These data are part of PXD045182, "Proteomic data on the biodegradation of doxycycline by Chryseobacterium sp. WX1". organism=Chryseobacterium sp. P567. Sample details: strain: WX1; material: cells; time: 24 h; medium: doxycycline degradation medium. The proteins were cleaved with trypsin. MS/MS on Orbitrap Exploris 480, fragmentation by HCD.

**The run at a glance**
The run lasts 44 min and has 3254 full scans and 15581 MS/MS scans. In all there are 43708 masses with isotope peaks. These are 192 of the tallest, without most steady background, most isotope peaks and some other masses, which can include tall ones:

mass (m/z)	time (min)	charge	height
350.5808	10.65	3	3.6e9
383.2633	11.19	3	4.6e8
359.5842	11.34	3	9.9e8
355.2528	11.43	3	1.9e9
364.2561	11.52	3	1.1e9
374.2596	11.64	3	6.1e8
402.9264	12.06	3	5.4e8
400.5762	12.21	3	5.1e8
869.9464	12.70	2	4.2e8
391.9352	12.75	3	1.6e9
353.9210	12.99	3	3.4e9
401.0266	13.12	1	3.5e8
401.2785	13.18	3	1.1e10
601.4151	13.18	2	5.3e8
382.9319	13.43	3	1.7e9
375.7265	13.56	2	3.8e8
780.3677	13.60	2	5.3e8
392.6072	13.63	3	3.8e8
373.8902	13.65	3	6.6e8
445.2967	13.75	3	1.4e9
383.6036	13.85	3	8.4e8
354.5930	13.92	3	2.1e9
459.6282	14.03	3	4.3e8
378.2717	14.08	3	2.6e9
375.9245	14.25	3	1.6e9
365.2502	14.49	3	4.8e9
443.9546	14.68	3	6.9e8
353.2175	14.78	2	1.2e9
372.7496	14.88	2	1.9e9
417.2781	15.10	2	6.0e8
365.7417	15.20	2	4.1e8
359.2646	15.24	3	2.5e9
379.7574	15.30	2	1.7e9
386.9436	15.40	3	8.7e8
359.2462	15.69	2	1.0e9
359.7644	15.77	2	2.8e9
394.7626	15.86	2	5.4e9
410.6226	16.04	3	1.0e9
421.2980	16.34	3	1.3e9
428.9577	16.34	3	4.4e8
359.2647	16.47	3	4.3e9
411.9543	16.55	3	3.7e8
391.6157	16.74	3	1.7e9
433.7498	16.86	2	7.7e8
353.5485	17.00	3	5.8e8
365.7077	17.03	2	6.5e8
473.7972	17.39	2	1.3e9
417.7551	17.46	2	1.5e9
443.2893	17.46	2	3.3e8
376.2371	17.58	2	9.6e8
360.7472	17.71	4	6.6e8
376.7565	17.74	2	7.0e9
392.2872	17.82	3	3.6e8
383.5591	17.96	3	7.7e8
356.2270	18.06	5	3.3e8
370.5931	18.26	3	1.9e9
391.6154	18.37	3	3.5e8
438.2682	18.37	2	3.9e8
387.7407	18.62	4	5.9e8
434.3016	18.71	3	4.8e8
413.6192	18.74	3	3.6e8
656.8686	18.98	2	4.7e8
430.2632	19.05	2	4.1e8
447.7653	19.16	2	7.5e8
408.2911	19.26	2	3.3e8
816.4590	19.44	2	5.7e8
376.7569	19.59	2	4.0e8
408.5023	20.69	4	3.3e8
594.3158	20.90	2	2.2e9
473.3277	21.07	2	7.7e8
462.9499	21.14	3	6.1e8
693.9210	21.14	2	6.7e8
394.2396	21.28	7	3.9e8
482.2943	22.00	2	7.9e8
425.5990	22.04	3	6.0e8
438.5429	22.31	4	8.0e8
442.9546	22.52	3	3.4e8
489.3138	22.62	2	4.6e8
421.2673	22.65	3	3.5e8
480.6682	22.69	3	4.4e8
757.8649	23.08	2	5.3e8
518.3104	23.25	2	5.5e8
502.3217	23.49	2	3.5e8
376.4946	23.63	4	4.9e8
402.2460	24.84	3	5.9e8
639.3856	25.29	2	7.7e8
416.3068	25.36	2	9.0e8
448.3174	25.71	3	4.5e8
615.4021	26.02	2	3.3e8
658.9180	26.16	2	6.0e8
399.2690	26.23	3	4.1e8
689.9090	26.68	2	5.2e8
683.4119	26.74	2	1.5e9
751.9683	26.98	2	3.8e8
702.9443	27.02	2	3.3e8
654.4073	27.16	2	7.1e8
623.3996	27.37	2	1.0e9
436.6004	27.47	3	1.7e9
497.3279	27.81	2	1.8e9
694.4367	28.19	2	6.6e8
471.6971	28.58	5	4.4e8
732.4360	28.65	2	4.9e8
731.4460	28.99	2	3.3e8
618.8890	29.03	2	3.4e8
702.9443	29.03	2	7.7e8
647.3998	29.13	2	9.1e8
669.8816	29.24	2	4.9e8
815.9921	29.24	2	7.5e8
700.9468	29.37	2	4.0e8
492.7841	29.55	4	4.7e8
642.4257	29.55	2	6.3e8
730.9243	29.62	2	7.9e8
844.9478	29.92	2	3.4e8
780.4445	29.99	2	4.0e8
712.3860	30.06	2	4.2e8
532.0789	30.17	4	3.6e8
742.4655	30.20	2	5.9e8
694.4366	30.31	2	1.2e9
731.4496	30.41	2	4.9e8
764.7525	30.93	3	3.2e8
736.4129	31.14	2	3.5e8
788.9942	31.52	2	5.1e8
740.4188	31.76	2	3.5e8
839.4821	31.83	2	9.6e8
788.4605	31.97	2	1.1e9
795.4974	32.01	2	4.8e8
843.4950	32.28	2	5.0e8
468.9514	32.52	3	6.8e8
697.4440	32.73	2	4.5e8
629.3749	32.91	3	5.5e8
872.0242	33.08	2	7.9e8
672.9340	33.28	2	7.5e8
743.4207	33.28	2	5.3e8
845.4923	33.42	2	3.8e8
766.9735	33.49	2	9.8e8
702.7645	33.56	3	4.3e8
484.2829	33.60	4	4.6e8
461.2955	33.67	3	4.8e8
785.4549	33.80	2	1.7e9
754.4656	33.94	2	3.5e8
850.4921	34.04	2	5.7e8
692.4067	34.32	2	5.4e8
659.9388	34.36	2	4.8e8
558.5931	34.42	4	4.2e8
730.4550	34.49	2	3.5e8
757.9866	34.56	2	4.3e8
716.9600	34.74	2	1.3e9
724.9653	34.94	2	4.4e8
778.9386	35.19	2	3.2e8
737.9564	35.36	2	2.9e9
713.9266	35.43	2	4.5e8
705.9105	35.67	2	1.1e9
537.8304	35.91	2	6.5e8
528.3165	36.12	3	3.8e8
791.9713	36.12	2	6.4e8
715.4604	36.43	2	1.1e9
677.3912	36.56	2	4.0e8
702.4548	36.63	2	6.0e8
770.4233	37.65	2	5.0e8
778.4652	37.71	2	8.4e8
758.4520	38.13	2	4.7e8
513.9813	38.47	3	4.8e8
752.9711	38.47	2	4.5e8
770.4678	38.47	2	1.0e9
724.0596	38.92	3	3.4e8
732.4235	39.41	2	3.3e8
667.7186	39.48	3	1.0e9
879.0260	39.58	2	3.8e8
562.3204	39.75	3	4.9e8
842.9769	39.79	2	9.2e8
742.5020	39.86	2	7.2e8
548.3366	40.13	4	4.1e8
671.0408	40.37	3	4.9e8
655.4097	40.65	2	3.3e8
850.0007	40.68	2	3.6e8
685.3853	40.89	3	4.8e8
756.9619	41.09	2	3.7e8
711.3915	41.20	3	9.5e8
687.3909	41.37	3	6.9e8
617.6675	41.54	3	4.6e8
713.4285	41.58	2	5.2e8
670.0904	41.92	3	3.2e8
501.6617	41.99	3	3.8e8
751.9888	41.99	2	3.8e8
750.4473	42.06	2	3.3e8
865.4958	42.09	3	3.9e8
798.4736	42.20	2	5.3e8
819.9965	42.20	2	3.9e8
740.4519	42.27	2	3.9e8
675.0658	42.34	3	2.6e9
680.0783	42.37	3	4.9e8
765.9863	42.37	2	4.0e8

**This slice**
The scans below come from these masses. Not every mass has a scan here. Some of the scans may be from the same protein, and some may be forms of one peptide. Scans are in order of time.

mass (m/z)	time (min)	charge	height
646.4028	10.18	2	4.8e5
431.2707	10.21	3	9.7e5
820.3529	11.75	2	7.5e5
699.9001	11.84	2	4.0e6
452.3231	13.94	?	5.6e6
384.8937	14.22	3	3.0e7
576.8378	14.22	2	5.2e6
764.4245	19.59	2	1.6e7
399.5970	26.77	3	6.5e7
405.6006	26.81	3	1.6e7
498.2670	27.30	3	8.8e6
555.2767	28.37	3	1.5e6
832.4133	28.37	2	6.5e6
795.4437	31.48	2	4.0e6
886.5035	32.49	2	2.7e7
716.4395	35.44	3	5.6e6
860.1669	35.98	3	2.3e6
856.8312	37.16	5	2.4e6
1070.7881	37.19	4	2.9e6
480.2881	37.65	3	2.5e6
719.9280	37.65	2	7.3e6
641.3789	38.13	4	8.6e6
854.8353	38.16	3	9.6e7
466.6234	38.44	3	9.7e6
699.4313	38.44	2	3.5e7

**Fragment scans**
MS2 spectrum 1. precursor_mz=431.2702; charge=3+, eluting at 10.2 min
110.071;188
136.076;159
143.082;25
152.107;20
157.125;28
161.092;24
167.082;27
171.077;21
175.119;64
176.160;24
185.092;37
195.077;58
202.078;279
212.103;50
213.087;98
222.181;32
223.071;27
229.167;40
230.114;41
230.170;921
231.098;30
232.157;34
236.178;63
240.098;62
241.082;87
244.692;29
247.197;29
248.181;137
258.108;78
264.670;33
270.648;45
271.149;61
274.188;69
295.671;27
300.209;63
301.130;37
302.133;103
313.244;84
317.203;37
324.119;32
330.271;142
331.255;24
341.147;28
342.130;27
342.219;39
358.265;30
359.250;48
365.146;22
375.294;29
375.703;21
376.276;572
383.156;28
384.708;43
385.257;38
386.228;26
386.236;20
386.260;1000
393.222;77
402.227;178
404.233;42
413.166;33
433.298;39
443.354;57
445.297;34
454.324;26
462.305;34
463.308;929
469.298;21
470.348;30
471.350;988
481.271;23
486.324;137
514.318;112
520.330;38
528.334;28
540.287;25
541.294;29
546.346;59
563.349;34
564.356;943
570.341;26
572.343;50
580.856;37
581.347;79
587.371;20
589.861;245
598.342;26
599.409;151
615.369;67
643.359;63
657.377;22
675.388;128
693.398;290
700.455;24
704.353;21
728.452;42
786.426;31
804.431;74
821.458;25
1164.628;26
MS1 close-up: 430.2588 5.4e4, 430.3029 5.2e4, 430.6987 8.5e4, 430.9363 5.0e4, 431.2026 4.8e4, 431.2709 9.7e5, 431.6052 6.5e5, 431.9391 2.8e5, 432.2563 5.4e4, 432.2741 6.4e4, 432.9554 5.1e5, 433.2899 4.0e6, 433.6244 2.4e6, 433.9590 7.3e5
Interpretation: LK[TMT6plex]QETSK[TMT6plex]
Assignment confidence: near certain
Explained peaks: y(1) 376.276; y(2) 463.308; y(2)^2 232.157; y(3) 564.356; y(4) 693.398; y(5) 821.458; y(6)^2 589.861; b(2) 471.350; b(2)^2 236.178; b(3) 599.409; b(3)^2 300.209; b(4) 728.452; y(1)-H2O 358.265; y(1)-NH3 359.250; y(2)-H2O 445.297; y(3)-H2O 546.346; y(4)-H2O 675.388; y(5)-NH3 804.431; y(5)-H2O^2 402.227; y(6)-H2O^2 580.856; y(6)-NH3^2 581.347; b(2)-NH3 454.324; a(2) 443.354; a(4) 700.455; internal-ET-H2O 213.087; internal-QE-CO 230.114; internal-ET 231.098; internal-QE-H2O 240.098; internal-QE 258.108; internal-K[TMT6plex]Q 486.324; internal-K[TMT6plex]QE 615.369; intact tag 230.170

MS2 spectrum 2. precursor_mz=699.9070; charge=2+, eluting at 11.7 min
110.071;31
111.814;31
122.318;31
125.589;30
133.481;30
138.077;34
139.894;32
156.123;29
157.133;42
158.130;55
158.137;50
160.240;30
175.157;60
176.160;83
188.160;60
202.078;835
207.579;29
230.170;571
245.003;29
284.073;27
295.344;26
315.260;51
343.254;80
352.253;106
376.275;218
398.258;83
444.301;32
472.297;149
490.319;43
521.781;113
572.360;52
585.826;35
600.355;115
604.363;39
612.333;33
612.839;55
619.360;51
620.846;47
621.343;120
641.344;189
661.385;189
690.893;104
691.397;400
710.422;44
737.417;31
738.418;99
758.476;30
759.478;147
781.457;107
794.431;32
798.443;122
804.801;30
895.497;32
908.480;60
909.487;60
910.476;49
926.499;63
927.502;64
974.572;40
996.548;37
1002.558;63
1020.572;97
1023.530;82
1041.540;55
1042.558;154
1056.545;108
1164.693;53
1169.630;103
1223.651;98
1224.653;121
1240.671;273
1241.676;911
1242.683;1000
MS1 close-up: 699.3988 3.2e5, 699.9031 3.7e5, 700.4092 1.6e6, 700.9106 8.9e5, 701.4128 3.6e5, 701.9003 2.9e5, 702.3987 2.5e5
Interpretation: [TMT6plex]-LEQHGNNK[TMT6plex] as its M+1 isotope
Assignment confidence: very likely
Explained peaks: y(1) 376.275; y(2) 490.319; y(3) 604.363; y(4) 661.385; y(5) 798.443; y(6) 926.499; b(1) 343.254; b(2) 472.297; b(3) 600.355; b(4) 737.417; b(5) 794.431; b(6) 908.480; a(1) 315.260; a(2) 444.301; a(3) 572.360; p-NH3^2 690.893; Imm-H 110.071; intact tag 230.170; p-NH3^2 iso1 691.397; b(4) iso1 738.418; b(6) iso1 909.487; y(6) iso1 927.502

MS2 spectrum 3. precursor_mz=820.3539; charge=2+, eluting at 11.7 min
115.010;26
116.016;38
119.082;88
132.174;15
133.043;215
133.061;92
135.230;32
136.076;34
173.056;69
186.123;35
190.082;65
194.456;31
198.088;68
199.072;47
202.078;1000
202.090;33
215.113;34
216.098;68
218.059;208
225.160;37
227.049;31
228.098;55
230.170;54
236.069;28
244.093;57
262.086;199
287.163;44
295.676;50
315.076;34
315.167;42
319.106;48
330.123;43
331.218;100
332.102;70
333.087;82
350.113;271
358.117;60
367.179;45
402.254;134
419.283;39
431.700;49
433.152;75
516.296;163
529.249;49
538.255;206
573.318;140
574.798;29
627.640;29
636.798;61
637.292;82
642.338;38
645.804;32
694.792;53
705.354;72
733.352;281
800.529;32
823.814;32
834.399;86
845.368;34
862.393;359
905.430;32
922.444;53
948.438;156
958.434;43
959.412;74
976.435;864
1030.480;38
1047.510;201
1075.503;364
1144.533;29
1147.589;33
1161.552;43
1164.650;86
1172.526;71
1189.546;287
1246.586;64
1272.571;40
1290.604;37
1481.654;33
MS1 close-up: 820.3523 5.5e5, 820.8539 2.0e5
Interpretation: [TMT6plex]-TANGC[Carbamidomethyl]ENVNTC[Carbamidomethyl]GN
Assignment confidence: near certain
Explained peaks: y(1) 133.061; y(2) 190.082; y(3) 350.113; b(1) 331.218; b(2) 402.254; b(3) 516.296; b(4) 573.318; b(5) 733.352; b(6) 862.393; b(7) 976.435; b(8) 1075.503; b(9) 1189.546; b(10) 1290.604; y(2)-NH3 173.056; y(3)-H2O 332.102; y(3)-NH3 333.087; y(4)-H2O 433.152; b(6)-NH3 845.368; b(7)-H2O 958.434; b(7)-NH3 959.412; b(9)-NH3 1172.526; a(5) 705.354; a(6) 834.399; a(7) 948.438; a(8) 1047.510; a(9) 1161.552; internal-NT-H2O 198.088; internal-NT 216.098; internal-GC[Carbamidomethyl] 218.059; internal-EN 244.093; internal-TC[Carbamidomethyl] 262.086; internal-VNT 315.167; internal-TC[Carbamidomethyl]G 319.106; Imm-C(cam) 133.043; intact tag 230.170

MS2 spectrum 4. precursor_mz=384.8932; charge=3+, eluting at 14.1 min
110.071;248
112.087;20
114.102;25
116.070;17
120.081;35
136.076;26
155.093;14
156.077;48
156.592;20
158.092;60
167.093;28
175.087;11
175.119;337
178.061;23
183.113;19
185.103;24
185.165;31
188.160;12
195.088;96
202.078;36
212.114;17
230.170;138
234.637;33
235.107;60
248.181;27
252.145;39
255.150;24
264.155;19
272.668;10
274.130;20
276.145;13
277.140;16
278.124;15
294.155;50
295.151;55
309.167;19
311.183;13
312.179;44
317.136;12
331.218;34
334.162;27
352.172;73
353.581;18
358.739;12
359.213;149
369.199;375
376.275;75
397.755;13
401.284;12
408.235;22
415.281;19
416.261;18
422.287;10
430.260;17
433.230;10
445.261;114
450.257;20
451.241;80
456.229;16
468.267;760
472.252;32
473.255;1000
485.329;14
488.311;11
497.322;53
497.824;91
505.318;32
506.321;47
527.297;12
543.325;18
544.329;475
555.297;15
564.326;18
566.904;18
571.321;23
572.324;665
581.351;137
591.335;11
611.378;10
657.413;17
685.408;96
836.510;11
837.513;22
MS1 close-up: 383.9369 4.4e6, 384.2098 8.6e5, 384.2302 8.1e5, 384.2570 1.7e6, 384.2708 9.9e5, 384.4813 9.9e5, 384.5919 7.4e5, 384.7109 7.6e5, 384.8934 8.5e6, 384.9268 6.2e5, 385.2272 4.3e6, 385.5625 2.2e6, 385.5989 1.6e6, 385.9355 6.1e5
Interpretation: [TMT6plex]-ENVIVGHR
Assignment confidence: near certain
Explained peaks: y(1) 175.119; y(2) 312.179; y(2)^2 156.592; y(3) 369.199; y(3)^2 185.103; y(4) 468.267; y(4)^2 234.637; y(5) 581.351; b(1) 359.213; b(2) 473.255; b(3) 572.324; b(4) 685.408; y(1)-NH3 158.092; y(2)-NH3 295.151; y(3)-NH3 352.172; y(4)-H2O 450.257; y(4)-NH3 451.241; y(5)-NH3 564.326; b(2)-NH3 456.229; b(3)-NH3 555.297; a(1) 331.218; a(2) 445.261; a(3) 544.329; a(4) 657.413; internal-GH-CO 167.093; internal-GH 195.088; internal-VGH 294.155; Imm-H 110.071; Imm-R-NH3 112.087; intact tag 230.170

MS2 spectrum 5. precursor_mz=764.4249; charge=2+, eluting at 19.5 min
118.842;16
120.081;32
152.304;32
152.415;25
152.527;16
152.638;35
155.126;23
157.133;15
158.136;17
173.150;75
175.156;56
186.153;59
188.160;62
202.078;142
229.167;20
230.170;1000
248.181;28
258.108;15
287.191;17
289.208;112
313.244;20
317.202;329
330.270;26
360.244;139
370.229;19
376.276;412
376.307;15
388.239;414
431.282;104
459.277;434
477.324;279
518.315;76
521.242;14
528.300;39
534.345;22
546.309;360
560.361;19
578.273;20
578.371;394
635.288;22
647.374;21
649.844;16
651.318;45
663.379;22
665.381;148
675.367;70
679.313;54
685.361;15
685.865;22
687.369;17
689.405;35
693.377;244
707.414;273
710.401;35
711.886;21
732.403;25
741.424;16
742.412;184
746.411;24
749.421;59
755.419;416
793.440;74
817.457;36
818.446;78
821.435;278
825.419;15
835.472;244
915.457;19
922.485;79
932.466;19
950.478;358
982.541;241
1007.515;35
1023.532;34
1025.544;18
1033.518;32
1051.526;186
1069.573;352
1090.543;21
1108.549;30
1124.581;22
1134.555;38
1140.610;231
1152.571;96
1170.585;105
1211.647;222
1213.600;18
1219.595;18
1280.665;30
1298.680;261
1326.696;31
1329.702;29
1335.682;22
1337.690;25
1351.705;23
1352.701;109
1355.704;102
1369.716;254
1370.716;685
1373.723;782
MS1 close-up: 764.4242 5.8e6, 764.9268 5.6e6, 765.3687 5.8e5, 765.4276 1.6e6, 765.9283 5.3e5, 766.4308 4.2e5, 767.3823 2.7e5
Interpretation: [TMT6plex]-SAASFQETTK[TMT6plex]
Assignment confidence: near certain
Explained peaks: y(1) 376.276; y(2) 477.324; y(3) 578.371; y(4) 707.414; y(5) 835.472; y(6) 982.541; y(7) 1069.573; y(8) 1140.610; y(9) 1211.647; b(1) 317.202; b(2) 388.239; b(3) 459.277; b(4) 546.309; b(5) 693.377; b(6) 821.435; b(7) 950.478; b(8) 1051.526; b(9) 1152.571; y(3)-H2O 560.361; y(4)-H2O 689.405; y(5)-H2O 817.457; y(5)-NH3 818.446; b(2)-H2O 370.229; b(4)-H2O 528.300; b(5)-H2O 675.367; b(7)-H2O 932.466; b(8)-H2O 1033.518; b(9)-H2O 1134.555; a(1) 289.208; a(2) 360.244; a(3) 431.282; a(4) 518.315; a(5) 665.381; a(6) 793.440; a(7) 922.485; a(8) 1023.532; a(9) 1124.581; p-H2O^2 755.419; internal-QE 258.108; Imm-F 120.081; intact tag 230.170

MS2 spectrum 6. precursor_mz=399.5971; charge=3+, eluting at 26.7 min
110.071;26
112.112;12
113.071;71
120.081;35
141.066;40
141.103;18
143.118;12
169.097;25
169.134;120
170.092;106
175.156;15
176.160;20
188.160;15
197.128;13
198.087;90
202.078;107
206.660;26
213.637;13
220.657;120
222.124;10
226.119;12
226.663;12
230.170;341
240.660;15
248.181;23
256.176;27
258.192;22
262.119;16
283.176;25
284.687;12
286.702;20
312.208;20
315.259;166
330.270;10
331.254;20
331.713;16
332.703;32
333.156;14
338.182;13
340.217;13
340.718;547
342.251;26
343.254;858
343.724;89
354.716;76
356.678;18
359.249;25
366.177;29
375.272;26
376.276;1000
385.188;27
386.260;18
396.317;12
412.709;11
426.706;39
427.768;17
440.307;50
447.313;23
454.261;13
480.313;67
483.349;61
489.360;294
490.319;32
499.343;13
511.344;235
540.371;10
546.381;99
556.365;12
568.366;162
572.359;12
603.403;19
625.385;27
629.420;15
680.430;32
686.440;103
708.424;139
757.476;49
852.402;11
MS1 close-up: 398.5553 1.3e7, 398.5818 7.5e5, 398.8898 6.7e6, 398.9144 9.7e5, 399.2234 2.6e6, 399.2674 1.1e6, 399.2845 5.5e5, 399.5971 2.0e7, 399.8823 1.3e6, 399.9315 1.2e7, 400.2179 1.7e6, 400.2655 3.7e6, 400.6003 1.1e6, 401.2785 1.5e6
Interpretation: [TMT6plex]-IPAGT[Dehydrated]GLK[TMT6plex]
Assignment confidence: very likely
Explained peaks: y(1) 376.276; y(2) 489.360; y(3) 546.381; y(4) 629.420; y(5) 686.440; y(5)^2 343.724; y(6) 757.476; y(7)^2 427.768; b(1) 343.254; b(2) 440.307; b(3) 511.344; b(4) 568.366; b(6) 708.424; y(1)-NH3 359.249; a(1) 315.259; a(3) 483.349; a(4) 540.371; a(6) 680.430; internal-GT[Dehydrated]-CO 113.071; internal-GT[Dehydrated] 141.066; internal-PA-CO 141.103; internal-PA 169.097; internal-GT[Dehydrated]G 198.087; internal-PAG 226.119; internal-PAGT[Dehydrated]G 366.177; intact tag 230.170

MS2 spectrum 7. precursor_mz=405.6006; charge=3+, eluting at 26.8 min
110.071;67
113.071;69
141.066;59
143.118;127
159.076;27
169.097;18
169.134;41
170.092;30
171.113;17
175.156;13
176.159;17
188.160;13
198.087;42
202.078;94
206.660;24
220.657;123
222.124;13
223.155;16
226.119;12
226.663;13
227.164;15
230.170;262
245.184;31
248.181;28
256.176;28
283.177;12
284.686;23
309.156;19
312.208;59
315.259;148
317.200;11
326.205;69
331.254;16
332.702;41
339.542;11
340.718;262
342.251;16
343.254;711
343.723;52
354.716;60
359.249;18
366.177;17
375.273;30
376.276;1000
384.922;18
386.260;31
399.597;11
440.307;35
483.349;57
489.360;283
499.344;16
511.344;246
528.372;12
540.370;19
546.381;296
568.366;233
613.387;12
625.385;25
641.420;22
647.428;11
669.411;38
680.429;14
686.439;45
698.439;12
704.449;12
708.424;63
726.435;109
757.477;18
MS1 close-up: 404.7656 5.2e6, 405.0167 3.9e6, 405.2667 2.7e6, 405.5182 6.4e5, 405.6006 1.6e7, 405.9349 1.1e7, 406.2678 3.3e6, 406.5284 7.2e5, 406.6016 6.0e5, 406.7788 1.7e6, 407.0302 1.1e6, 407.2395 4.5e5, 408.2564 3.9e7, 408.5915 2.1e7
Relative to scan 6, this peptide measures about 18.01 Da heavier. Shared peaks include scan 6's b(1), b(2), b(3), b(4), y(1), y(2) and y(3). Moved by the same mass: scan 6's b(6) to 726.435, y(4) to 647.428, y(5) to 704.449.
Interpretation: [TMT6plex]-IPAGTGLK[TMT6plex]
Assignment confidence: near certain
Explained peaks: y(1) 376.276; y(2) 489.360; y(2)^2 245.184; y(3) 546.381; y(4) 647.428; y(5) 704.449; b(1) 343.254; b(2) 440.307; b(3) 511.344; b(4) 568.366; b(5) 669.411; b(6) 726.435; y(1)-NH3 359.249; y(3)-H2O 528.372; y(5)-H2O 686.439; y(5)-H2O^2 343.723; y(6)-H2O 757.477; b(6)-H2O 708.424; a(1) 315.259; a(3) 483.349; a(4) 540.370; a(5) 641.420; a(6) 698.439; p-H2O^3 399.597; internal-GT-H2O 141.066; internal-GL-CO 143.118; internal-GT 159.076; internal-PA 169.097; internal-GL 171.113; internal-PAG 226.119; intact tag 230.170

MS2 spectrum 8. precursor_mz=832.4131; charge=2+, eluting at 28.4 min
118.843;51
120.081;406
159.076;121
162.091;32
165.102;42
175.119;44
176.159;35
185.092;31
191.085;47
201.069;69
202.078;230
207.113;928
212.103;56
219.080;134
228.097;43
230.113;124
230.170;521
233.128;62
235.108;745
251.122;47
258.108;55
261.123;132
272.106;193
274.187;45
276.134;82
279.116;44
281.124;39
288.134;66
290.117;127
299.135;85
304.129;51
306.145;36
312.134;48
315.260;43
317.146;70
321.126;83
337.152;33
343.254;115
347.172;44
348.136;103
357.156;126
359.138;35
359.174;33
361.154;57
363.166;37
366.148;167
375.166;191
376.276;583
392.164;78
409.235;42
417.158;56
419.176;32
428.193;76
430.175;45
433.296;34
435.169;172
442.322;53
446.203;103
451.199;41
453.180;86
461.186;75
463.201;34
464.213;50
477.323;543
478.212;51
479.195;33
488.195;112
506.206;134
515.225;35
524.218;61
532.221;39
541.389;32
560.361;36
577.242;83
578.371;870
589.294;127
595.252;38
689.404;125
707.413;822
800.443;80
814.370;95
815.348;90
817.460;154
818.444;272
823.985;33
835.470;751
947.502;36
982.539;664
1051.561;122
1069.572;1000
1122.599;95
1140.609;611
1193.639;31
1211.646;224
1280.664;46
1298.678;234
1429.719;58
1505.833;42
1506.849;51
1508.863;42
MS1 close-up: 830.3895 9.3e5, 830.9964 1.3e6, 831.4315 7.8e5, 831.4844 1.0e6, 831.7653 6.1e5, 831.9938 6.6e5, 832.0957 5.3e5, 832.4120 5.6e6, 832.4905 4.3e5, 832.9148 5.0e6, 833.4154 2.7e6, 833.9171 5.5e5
Compared with scan 5, this peptide measures about 135.98 Da heavier. The peaks in common include scan 5's y(2), y(3), y(4), y(5), y(6), y(7), y(8) and y(9). Moved by the same mass: that scan's b(1) to 453.180 (b(4) here), b(2) to 524.218 (b(5) here), b(3) to 595.252 (b(6) here).
Interpretation: SFMSAASFQETTK[TMT6plex]
Assignment confidence: near certain
Explained peaks: y(1) 376.276; y(2) 477.323; y(3) 578.371; y(4) 707.413; y(5) 835.470; y(6) 982.539; y(7) 1069.572; y(8) 1140.609; y(9) 1211.646; y(10) 1298.678; y(11) 1429.719; b(2) 235.108; b(3) 366.148; b(4) 453.180; b(5) 524.218; b(6) 595.252; y(3)-H2O 560.361; y(4)-H2O 689.404; y(5)-H2O 817.460; y(5)-NH3 818.444; y(7)-H2O 1051.561; y(8)-H2O 1122.599; y(9)-H2O 1193.639; y(10)-H2O 1280.664; b(3)-H2O 348.136; b(4)-H2O 435.169; b(5)-H2O 506.206; b(6)-H2O 577.242; a(2) 207.113; internal-SA 159.076; internal-MS-CO 191.085; internal-MS-H2O 201.069; internal-SAA-H2O 212.103; internal-MS 219.080; internal-SAA 230.113; internal-FM-CO 251.122; internal-QE 258.108; internal-MSA-H2O 272.106; internal-FQ 276.134; internal-FM 279.116; internal-ASF-H2O 288.134; internal-MSA 290.117; internal-ASF 306.145; internal-SAAS 317.146; internal-MSAA 361.154; internal-SFQ 363.166; Imm-F 120.081; intact tag 230.170

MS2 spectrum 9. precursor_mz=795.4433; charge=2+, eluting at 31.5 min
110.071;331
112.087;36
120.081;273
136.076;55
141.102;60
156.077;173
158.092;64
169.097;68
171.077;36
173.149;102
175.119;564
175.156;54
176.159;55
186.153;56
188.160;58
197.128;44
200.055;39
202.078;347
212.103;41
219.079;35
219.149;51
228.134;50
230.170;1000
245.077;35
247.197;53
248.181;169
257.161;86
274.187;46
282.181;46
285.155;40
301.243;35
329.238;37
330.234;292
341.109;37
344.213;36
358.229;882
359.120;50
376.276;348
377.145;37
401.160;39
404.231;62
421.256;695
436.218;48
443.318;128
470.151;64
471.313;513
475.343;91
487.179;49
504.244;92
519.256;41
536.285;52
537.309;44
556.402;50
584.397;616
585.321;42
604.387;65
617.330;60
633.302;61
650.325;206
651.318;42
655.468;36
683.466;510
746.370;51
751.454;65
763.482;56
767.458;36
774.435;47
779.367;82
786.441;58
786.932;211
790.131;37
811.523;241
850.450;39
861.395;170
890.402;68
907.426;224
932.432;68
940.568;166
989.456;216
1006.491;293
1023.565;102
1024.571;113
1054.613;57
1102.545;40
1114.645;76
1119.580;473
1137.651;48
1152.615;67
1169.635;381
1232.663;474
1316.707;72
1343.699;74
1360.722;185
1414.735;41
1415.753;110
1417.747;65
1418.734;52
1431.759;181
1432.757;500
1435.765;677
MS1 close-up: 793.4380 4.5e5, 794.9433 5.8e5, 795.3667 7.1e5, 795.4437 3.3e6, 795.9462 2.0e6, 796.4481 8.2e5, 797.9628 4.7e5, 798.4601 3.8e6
Interpretation: [TMT6plex]-QILVQENDFVR
Assignment confidence: near certain
Explained peaks: y(1) 175.119; y(2) 274.187; y(3) 421.256; y(4) 536.285; y(5) 650.325; y(6) 779.367; y(7) 907.426; y(8) 1006.491; y(9) 1119.580; y(10) 1232.663; b(1) 358.229; b(2) 471.313; b(3) 584.397; b(4) 683.466; b(5) 811.523; b(6) 940.568; b(7) 1054.613; b(8) 1169.635; b(9) 1316.707; y(1)-NH3 158.092; y(2)-NH3 257.161; y(3)-NH3 404.231; y(4)-NH3 519.256; y(5)-NH3 633.302; y(7)-NH3 890.402; y(9)-NH3 1102.545; b(8)-NH3 1152.615; a(1) 330.234; a(2) 443.318; a(3) 556.402; a(4) 655.468; p-H2O^2 786.441; p-NH3^2 786.932; internal-VQ 228.134; internal-END-H2O 341.109; internal-END 359.120; internal-NDF 377.145; internal-QEND 487.179; Imm-R-NH3 112.087; Imm-F 120.081; intact tag 230.170

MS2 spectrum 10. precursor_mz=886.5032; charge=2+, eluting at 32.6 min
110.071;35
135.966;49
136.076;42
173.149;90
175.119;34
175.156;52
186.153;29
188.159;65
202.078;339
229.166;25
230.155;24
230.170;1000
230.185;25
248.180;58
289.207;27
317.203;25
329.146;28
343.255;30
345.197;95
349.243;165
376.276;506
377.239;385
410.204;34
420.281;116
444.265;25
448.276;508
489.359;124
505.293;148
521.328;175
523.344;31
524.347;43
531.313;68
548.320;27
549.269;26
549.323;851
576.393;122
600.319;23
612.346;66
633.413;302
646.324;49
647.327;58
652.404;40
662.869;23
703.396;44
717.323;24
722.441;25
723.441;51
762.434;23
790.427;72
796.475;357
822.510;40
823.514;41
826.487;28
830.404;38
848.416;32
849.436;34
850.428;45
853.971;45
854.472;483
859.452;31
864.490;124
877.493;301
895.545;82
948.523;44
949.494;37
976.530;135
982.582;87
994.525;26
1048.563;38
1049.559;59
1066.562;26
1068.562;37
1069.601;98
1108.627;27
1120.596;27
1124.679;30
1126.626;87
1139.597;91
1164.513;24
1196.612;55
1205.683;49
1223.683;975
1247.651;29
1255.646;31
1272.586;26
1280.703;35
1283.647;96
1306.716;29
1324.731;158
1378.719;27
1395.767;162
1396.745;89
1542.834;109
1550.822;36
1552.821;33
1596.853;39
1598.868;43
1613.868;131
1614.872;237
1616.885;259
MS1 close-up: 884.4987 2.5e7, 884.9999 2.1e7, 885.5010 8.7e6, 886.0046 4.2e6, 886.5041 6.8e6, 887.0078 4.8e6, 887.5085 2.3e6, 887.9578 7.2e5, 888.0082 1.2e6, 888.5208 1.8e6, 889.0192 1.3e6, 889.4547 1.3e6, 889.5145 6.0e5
Interpretation: [TMT6plex]-FATPGSSVYGSIK[TMT6plex]
Assignment confidence: near certain
Explained peaks: y(1) 376.276; y(2) 489.359; y(3) 576.393; y(4) 633.413; y(5) 796.475; y(6) 895.545; y(7) 982.582; y(8) 1069.601; y(9) 1126.626; y(10) 1223.683; y(10)^2 612.346; y(11) 1324.731; y(11)^2 662.869; y(12) 1395.767; b(1) 377.239; b(2) 448.276; b(3) 549.323; b(5) 703.396; b(6) 790.427; b(8) 976.530; b(9) 1139.597; b(10) 1196.612; b(11) 1283.647; y(9)-H2O 1108.627; y(10)-H2O 1205.683; y(11)-H2O 1306.716; b(3)-H2O 531.313; b(7)-H2O 859.452; b(12)-H2O 1378.719; a(1) 349.243; a(2) 420.281; a(3) 521.328; a(6) 762.434; a(11) 1255.646; p-H2O^2 877.493; internal-PGSS 329.146; Imm-Y 136.076; intact tag 230.170

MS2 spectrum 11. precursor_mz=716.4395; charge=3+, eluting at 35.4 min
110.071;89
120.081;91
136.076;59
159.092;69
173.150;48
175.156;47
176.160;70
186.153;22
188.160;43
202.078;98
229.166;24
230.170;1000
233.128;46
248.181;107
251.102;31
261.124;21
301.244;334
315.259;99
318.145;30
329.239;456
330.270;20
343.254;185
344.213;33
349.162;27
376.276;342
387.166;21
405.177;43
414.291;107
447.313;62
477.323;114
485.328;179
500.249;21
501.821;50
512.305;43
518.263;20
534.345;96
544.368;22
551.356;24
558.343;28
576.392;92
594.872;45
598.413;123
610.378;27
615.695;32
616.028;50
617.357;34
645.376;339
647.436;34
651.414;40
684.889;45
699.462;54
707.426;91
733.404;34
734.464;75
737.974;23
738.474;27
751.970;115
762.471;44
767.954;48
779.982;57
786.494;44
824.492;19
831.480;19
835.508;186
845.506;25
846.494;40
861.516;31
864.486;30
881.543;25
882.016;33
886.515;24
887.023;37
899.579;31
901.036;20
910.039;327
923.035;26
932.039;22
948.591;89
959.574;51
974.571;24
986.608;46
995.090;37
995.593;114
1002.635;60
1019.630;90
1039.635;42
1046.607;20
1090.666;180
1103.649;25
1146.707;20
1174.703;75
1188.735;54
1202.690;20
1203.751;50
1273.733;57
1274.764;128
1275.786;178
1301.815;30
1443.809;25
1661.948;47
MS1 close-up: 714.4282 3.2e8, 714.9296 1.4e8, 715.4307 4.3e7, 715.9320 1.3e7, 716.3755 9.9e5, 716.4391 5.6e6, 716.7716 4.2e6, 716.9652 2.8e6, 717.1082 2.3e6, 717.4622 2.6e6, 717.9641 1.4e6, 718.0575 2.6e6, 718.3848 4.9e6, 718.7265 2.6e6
Interpretation: [TMT6plex]-VPYGSILSVK[TMT6plex]PGDK[TMT6plex]
Assignment confidence: near certain
Explained peaks: y(1) 376.276; y(4) 645.376; y(5) 1002.635; y(5)^2 501.821; y(6)^2 551.356; y(7) 1188.735; y(7)^2 594.872; y(8) 1301.815; y(8)^2 651.414; y(11)^2 779.982; y(12)^2 861.516; y(13)^2 910.039; b(1) 329.239; b(5) 733.404; b(6) 846.494; b(7) 959.574; b(8) 1046.607; b(10)^2 751.970; b(13)^2 886.515; y(13)-H2O^2 901.036; a(1) 301.244; internal-PYG 318.145; internal-PYGS 405.177; internal-PYGSI 518.263; internal-SVK[TMT6plex] 544.368; Imm-Y 136.076; intact tag 230.170; b(13)^2 iso1 887.023

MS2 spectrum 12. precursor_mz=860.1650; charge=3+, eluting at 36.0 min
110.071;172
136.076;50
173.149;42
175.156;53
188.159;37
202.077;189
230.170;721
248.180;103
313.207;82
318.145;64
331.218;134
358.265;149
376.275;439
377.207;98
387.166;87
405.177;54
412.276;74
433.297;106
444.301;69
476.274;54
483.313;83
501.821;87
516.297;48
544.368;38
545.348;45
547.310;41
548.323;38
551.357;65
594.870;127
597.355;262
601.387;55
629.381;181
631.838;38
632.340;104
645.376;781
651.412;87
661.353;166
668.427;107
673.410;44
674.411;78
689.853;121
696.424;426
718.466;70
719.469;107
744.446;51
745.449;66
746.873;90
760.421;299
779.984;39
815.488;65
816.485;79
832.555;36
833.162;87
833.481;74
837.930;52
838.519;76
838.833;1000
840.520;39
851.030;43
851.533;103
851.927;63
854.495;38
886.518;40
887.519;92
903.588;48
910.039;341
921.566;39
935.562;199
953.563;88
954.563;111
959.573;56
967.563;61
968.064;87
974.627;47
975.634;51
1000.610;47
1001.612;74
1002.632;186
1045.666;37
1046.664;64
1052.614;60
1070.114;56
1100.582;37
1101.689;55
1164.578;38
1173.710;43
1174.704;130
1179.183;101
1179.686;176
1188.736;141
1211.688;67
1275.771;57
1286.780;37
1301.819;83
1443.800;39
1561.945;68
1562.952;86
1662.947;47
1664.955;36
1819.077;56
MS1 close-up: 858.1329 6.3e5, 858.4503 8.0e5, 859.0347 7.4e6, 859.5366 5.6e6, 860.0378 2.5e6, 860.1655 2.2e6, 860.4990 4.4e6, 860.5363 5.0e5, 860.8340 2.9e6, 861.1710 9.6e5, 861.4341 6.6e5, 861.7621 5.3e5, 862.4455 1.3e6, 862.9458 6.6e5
Against scan 11, this peptide measures about 431.18 Da heavier. The peaks in common include scan 11's y(5)^2, y(6)^2, y(7), y(7)^2, y(8), y(8)^2, y(11)^2 and y(13)^2. Moved by the same mass, divided by the ion's charge: scan 11's b(1) to 760.421 (b(5) here), b(10)^2 to 967.563 (b(14)^2 here).
Interpretation: [TMT6plex]-M[Oxidation]VANVPYGSILSVK[TMT6plex]PGDK[TMT6plex]
Assignment confidence: near certain
Explained peaks: y(1) 376.275; y(3) 548.323; y(4) 645.376; y(5) 1002.632; y(5)^2 501.821; y(6)^2 551.357; y(7) 1188.736; y(7)^2 594.870; y(8) 1301.819; y(8)^2 651.412; y(11)^2 779.984; y(13) 1819.077; y(13)^2 910.039; y(14)^2 959.573; b(1) 377.207; b(2) 476.274; b(3) 547.310; b(4) 661.353; b(5) 760.421; b(14)^2 967.563; y(1)-H2O 358.265; b(2)-CH4SO 412.276; b(3)-CH4SO 483.313; b(4)-CH4SO 597.355; b(5)-CH4SO 696.424; p-CH4SO^3 838.833; p-NH3^3 854.495; internal-PYG 318.145; internal-PYGS 405.177; internal-SVK[TMT6plex] 544.368; Imm-Y 136.076; intact tag 230.170; b(14)^2 iso1 968.064

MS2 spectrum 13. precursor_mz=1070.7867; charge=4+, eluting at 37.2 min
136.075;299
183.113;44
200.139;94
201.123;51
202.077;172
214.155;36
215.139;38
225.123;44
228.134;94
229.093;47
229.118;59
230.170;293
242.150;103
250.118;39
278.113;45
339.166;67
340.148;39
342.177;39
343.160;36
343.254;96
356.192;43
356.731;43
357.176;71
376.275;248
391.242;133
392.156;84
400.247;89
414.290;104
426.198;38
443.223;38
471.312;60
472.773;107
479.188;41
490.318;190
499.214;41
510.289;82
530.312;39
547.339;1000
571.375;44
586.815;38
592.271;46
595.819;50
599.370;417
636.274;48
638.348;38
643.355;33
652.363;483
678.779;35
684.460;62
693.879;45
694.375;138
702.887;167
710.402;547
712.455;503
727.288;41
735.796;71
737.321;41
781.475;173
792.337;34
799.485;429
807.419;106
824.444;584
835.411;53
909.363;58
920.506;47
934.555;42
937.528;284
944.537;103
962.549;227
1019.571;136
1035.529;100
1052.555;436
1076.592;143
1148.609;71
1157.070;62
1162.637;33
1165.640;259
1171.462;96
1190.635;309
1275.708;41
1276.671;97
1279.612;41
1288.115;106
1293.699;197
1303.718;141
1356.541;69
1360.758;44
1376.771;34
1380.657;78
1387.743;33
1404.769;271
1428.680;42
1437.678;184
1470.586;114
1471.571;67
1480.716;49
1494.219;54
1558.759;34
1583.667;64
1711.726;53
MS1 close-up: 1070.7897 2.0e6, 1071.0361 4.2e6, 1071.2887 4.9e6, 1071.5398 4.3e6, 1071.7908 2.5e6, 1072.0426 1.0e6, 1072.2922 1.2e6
Interpretation: [TMT6plex]-LAGQISYGGNLTPTANDHTGDFDGQNIQLDLNYGNK[TMT6plex]
Assignment confidence: near certain
Explained peaks: y(1) 376.275; y(2) 490.318; y(3) 547.339; y(4) 710.402; y(5) 824.444; y(6) 937.528; y(7) 1052.555; y(8) 1165.640; y(9) 1293.699; b(1) 343.254; b(2) 414.290; b(3) 471.312; b(4) 599.370; b(5) 712.455; b(6) 799.485; b(7) 962.549; b(8) 1019.571; b(9) 1076.592; b(10) 1190.635; b(11) 1303.718; b(12) 1404.769; b(21)^2 1157.070; b(23)^2 1288.115; b(25)^2 1380.657; b(26)^2 1437.678; b(27)^2 1494.219; y(3)-NH3 530.312; y(5)-NH3 807.419; y(6)-NH3 920.506; y(7)-NH3 1035.529; y(8)-NH3 1148.609; y(9)-NH3 1276.671; y(9)-H2O^2 638.348; b(6)-H2O 781.475; b(7)-H2O 944.537; b(12)-NH3 1387.743; b(23)-NH3^2 1279.612; b(26)-H2O^2 1428.680; a(4) 571.375; a(5) 684.460; a(7) 934.555; a(10) 1162.637; a(12) 1376.771; internal-IS-H2O 183.113; internal-NL-CO 200.139; internal-IS 201.123; internal-QI-CO 214.155; internal-LT 215.139; internal-NL 228.134; internal-GGN 229.093; internal-LD 229.118; internal-QI 242.150; internal-NY-CO 250.118; internal-NY 278.113; internal-GGNL 342.177; internal-DLN 343.160; internal-QNI 356.192; internal-QLD 357.176; internal-YGGN 392.156; internal-PTAND 499.214; internal-PTANDH 636.274; Imm-Y 136.075; intact tag 230.170

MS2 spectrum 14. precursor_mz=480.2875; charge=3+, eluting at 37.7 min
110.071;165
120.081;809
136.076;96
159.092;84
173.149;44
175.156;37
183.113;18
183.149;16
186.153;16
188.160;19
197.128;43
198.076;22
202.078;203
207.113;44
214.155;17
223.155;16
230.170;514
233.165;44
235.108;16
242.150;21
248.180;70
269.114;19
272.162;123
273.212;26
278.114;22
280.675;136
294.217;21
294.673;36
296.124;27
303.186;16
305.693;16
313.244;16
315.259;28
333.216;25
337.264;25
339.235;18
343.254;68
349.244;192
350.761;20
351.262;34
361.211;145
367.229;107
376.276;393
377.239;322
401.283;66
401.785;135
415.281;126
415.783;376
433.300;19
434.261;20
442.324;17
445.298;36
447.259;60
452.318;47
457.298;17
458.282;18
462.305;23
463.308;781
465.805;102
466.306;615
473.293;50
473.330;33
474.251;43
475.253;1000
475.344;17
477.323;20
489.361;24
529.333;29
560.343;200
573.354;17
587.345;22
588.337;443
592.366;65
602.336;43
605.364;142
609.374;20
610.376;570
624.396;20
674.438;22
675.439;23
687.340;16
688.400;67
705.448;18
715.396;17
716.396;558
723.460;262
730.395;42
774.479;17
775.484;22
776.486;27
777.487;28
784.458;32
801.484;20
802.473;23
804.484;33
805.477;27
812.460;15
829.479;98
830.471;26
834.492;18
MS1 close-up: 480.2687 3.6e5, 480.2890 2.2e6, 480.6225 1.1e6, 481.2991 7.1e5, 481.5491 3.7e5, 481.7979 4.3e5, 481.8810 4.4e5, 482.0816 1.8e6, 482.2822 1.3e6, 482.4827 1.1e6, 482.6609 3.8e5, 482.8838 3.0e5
Interpretation: [TMT6plex]-MNIQLFSK[TMT6plex]
Assignment confidence: near certain
Explained peaks: y(1) 376.276; y(2) 463.308; y(3) 610.376; y(3)^2 305.693; y(4) 723.460; b(1) 361.211; b(2) 475.253; b(3) 588.337; b(4) 716.396; b(5) 829.479; y(2)-H2O 445.298; y(2)-H2O^2 223.155; y(3)-H2O 592.366; y(4)-H2O 705.448; y(5)-NH3 834.492; b(5)-NH3 812.460; a(1) 333.216; a(2) 447.259; a(3) 560.343; a(4) 688.400; a(5) 801.484; internal-FS-CO 207.113; internal-IQ-CO 214.155; internal-FS 235.108; internal-IQ 242.150; Imm-F 120.081; intact tag 230.170

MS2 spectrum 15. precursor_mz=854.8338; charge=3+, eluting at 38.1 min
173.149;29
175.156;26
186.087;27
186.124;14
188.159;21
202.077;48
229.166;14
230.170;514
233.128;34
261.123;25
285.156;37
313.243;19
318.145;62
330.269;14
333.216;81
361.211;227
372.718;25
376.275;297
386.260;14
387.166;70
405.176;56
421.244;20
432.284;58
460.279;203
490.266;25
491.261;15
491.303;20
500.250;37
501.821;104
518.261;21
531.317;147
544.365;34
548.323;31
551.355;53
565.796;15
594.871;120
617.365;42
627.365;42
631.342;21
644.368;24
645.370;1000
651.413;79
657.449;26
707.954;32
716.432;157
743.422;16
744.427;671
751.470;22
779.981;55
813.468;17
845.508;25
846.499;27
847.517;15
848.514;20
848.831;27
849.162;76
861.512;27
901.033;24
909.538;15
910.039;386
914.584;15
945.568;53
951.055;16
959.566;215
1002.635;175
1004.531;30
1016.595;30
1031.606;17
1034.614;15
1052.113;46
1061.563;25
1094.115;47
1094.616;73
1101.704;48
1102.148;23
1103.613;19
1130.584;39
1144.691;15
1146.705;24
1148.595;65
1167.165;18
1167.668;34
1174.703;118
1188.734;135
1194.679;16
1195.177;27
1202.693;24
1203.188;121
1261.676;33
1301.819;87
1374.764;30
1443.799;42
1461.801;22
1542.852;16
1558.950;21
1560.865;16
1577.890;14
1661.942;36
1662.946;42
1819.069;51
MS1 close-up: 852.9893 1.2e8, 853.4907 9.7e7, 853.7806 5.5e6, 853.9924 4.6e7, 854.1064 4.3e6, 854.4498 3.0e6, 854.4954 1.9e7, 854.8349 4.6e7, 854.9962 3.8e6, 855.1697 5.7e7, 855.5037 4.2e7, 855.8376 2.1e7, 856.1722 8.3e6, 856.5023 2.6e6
Against scan 12, the neutral mass is about 15.99 Da lighter. The peaks in common include that scan's y(6)^2, y(7), y(7)^2, y(8), y(8)^2, y(11)^2, y(13) and y(13)^2. Moved by the same mass, divided by the ion's charge: that scan's b(1) to 361.211, b(2) to 460.279, b(3) to 531.317, b(5) to 744.427, b(14)^2 to 959.566.
Interpretation: [TMT6plex]-MVANVPYGSILSVK[TMT6plex]PGDK[TMT6plex]
Assignment confidence: near certain
Explained peaks: y(1) 376.275; y(2) 491.303; y(3) 548.323; y(5) 1002.635; y(5)^2 501.821; y(6) 1101.704; y(6)^2 551.355; y(7) 1188.734; y(7)^2 594.871; y(8) 1301.819; y(8)^2 651.413; y(9)^2 707.954; y(10)^2 751.470; y(11) 1558.950; y(11)^2 779.981; y(12)^2 861.512; y(13) 1819.069; y(13)^2 910.039; y(15)^2 1016.595; y(16)^2 1052.113; b(1) 361.211; b(2) 460.279; b(3) 531.317; b(5) 744.427; b(8) 1061.563; b(9) 1148.595; b(10) 1261.676; b(11) 1374.764; b(12) 1461.801; b(13) 1560.865; b(14)^2 959.566; b(17)^2 1094.115; y(4)-H2O 627.365; y(13)-H2O^2 901.033; b(9)-H2O 1130.584; b(13)-H2O 1542.852; b(14)-NH3^2 951.055; a(1) 333.216; a(2) 432.284; a(5) 716.432; p-H2O^3 848.831; p-NH3^3 849.162; internal-AN 186.087; internal-PY-CO 233.128; internal-PY 261.123; internal-VAN 285.156; internal-PYG 318.145; internal-PYGS 405.176; internal-PYGSI 518.261; internal-SVK[TMT6plex] 544.365; internal-PYGSIL 631.342; internal-LSVK[TMT6plex] 657.449; intact tag 230.170; b(17)^2 iso1 1094.616

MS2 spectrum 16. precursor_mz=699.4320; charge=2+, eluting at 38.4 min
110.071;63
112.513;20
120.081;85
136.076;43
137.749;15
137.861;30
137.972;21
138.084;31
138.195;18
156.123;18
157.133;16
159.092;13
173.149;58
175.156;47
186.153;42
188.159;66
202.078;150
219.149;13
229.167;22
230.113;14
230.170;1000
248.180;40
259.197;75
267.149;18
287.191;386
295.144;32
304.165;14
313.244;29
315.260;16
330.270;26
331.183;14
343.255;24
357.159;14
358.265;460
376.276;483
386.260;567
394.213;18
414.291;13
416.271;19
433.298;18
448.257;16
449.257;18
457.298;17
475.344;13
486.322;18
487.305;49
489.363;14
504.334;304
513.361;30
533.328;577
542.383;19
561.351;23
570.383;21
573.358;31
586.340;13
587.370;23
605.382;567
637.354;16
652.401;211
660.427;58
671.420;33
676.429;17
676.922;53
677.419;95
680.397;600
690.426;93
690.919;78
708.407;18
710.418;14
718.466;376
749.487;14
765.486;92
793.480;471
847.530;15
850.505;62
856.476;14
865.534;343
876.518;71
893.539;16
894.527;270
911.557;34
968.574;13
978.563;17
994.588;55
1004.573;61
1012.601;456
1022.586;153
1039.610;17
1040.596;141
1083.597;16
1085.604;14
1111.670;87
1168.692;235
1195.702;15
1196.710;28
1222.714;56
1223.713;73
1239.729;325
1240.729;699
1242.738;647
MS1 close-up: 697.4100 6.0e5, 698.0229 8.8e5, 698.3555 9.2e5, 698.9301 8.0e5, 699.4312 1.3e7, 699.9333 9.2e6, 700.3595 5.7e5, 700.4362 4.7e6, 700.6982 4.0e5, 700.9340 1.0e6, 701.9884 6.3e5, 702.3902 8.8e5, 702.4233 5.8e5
Interpretation: [TMT6plex]-GVFFLTQK[TMT6plex]
Assignment confidence: near certain
Explained peaks: y(1) 376.276; y(2) 504.334; y(3) 605.382; y(4) 718.466; y(5) 865.534; y(6) 1012.601; y(7) 1111.670; b(1) 287.191; b(2) 386.260; b(3) 533.328; b(4) 680.397; b(5) 793.480; b(6) 894.527; b(7) 1022.586; y(2)-H2O 486.322; y(2)-NH3 487.305; y(3)-H2O 587.370; y(5)-H2O 847.530; y(6)-H2O 994.588; b(6)-H2O 876.518; b(7)-H2O 1004.573; a(1) 259.197; a(2) 358.265; a(4) 652.401; a(5) 765.486; p-H2O^2 690.426; p-NH3^2 690.919; internal-TQ 230.113; internal-FF-CO 267.149; internal-FF 295.144; internal-VFF 394.213; Imm-F 120.081; intact tag 230.170

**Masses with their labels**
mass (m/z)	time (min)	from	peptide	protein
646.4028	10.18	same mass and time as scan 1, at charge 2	LK[TMT6plex]QETSK[TMT6plex]	TonB-dependent receptor (A0A411DQA8)
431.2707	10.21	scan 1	LK[TMT6plex]QETSK[TMT6plex]	TonB-dependent receptor (A0A411DQA8)
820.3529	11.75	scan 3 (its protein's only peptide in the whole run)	[TMT6plex]-TANGC[Carbamidomethyl]ENVNTC[Carbamidomethyl]GN	PSP1 C-terminal domain-containing protein (A0A411DRK4) (rests on one peptide)
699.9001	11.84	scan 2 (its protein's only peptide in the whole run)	[TMT6plex]-LEQHGNNK[TMT6plex] as its M+1 isotope	Outer membrane lipoprotein carrier protein LolA (A0A411DTT1) (rests on one peptide)
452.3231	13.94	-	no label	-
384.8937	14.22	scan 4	[TMT6plex]-ENVIVGHR	rpoC
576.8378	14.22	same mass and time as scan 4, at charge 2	[TMT6plex]-ENVIVGHR	rpoC
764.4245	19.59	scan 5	[TMT6plex]-SAASFQETTK[TMT6plex]	rpoC
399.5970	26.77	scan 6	[TMT6plex]-IPAGT[Dehydrated]GLK[TMT6plex]	rpoC
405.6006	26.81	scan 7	[TMT6plex]-IPAGTGLK[TMT6plex]	rpoC
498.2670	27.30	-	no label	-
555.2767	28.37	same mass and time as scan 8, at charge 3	SFMSAASFQETTK[TMT6plex]	rpoC
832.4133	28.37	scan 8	SFMSAASFQETTK[TMT6plex]	rpoC
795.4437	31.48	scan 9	[TMT6plex]-QILVQENDFVR	rpoC
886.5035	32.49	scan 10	[TMT6plex]-FATPGSSVYGSIK[TMT6plex]	SDR family oxidoreductase (A0A411DMM3)
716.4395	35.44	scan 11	[TMT6plex]-VPYGSILSVK[TMT6plex]PGDK[TMT6plex]	rpoC
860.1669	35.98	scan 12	[TMT6plex]-M[Oxidation]VANVPYGSILSVK[TMT6plex]PGDK[TMT6plex]	rpoC
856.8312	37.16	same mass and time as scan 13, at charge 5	[TMT6plex]-LAGQISYGGNLTPTANDHTGDFDGQNIQLDLNYGNK[TMT6plex]	TonB-dependent receptor (A0A411DQA8)
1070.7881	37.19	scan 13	[TMT6plex]-LAGQISYGGNLTPTANDHTGDFDGQNIQLDLNYGNK[TMT6plex]	TonB-dependent receptor (A0A411DQA8)
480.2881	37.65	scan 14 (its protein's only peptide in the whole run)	[TMT6plex]-MNIQLFSK[TMT6plex]	SDR family oxidoreductase (A0A411DN09) (rests on one peptide)
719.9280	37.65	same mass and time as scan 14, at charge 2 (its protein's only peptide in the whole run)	[TMT6plex]-MNIQLFSK[TMT6plex]	SDR family oxidoreductase (A0A411DN09) (rests on one peptide)
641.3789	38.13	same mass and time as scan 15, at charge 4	[TMT6plex]-MVANVPYGSILSVK[TMT6plex]PGDK[TMT6plex]	rpoC
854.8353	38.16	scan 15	[TMT6plex]-MVANVPYGSILSVK[TMT6plex]PGDK[TMT6plex]	rpoC
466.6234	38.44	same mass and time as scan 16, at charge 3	[TMT6plex]-GVFFLTQK[TMT6plex]	SDR family oxidoreductase (A0A411DMM3)
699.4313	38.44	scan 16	[TMT6plex]-GVFFLTQK[TMT6plex]	SDR family oxidoreductase (A0A411DMM3)

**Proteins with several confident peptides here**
- Scans 1 and 13: 2 peptides of TonB-dependent receptor (EU348_15455, A0A411DQA8, Chryseobacterium indologenes). These scans cover residues 189-224 and 666-672 of its 922 residues.
- Scans 4, 5, 6, 7, 8, 9, 11, 12 and 15: 7 peptides of DNA-directed RNA polymerase subunit beta' (rpoC, A0A411DI51, Chryseobacterium indologenes). These scans cover residues 1006-1023, 1194-1204, 1358-1370 and 1389-1404 of its 1421 residues.
- Scans 10 and 16: 2 peptides of SDR family oxidoreductase (EU348_10395, A0A411DMM3, Chryseobacterium indologenes). These scans cover residues 123-130 and 151-163 of its 254 residues.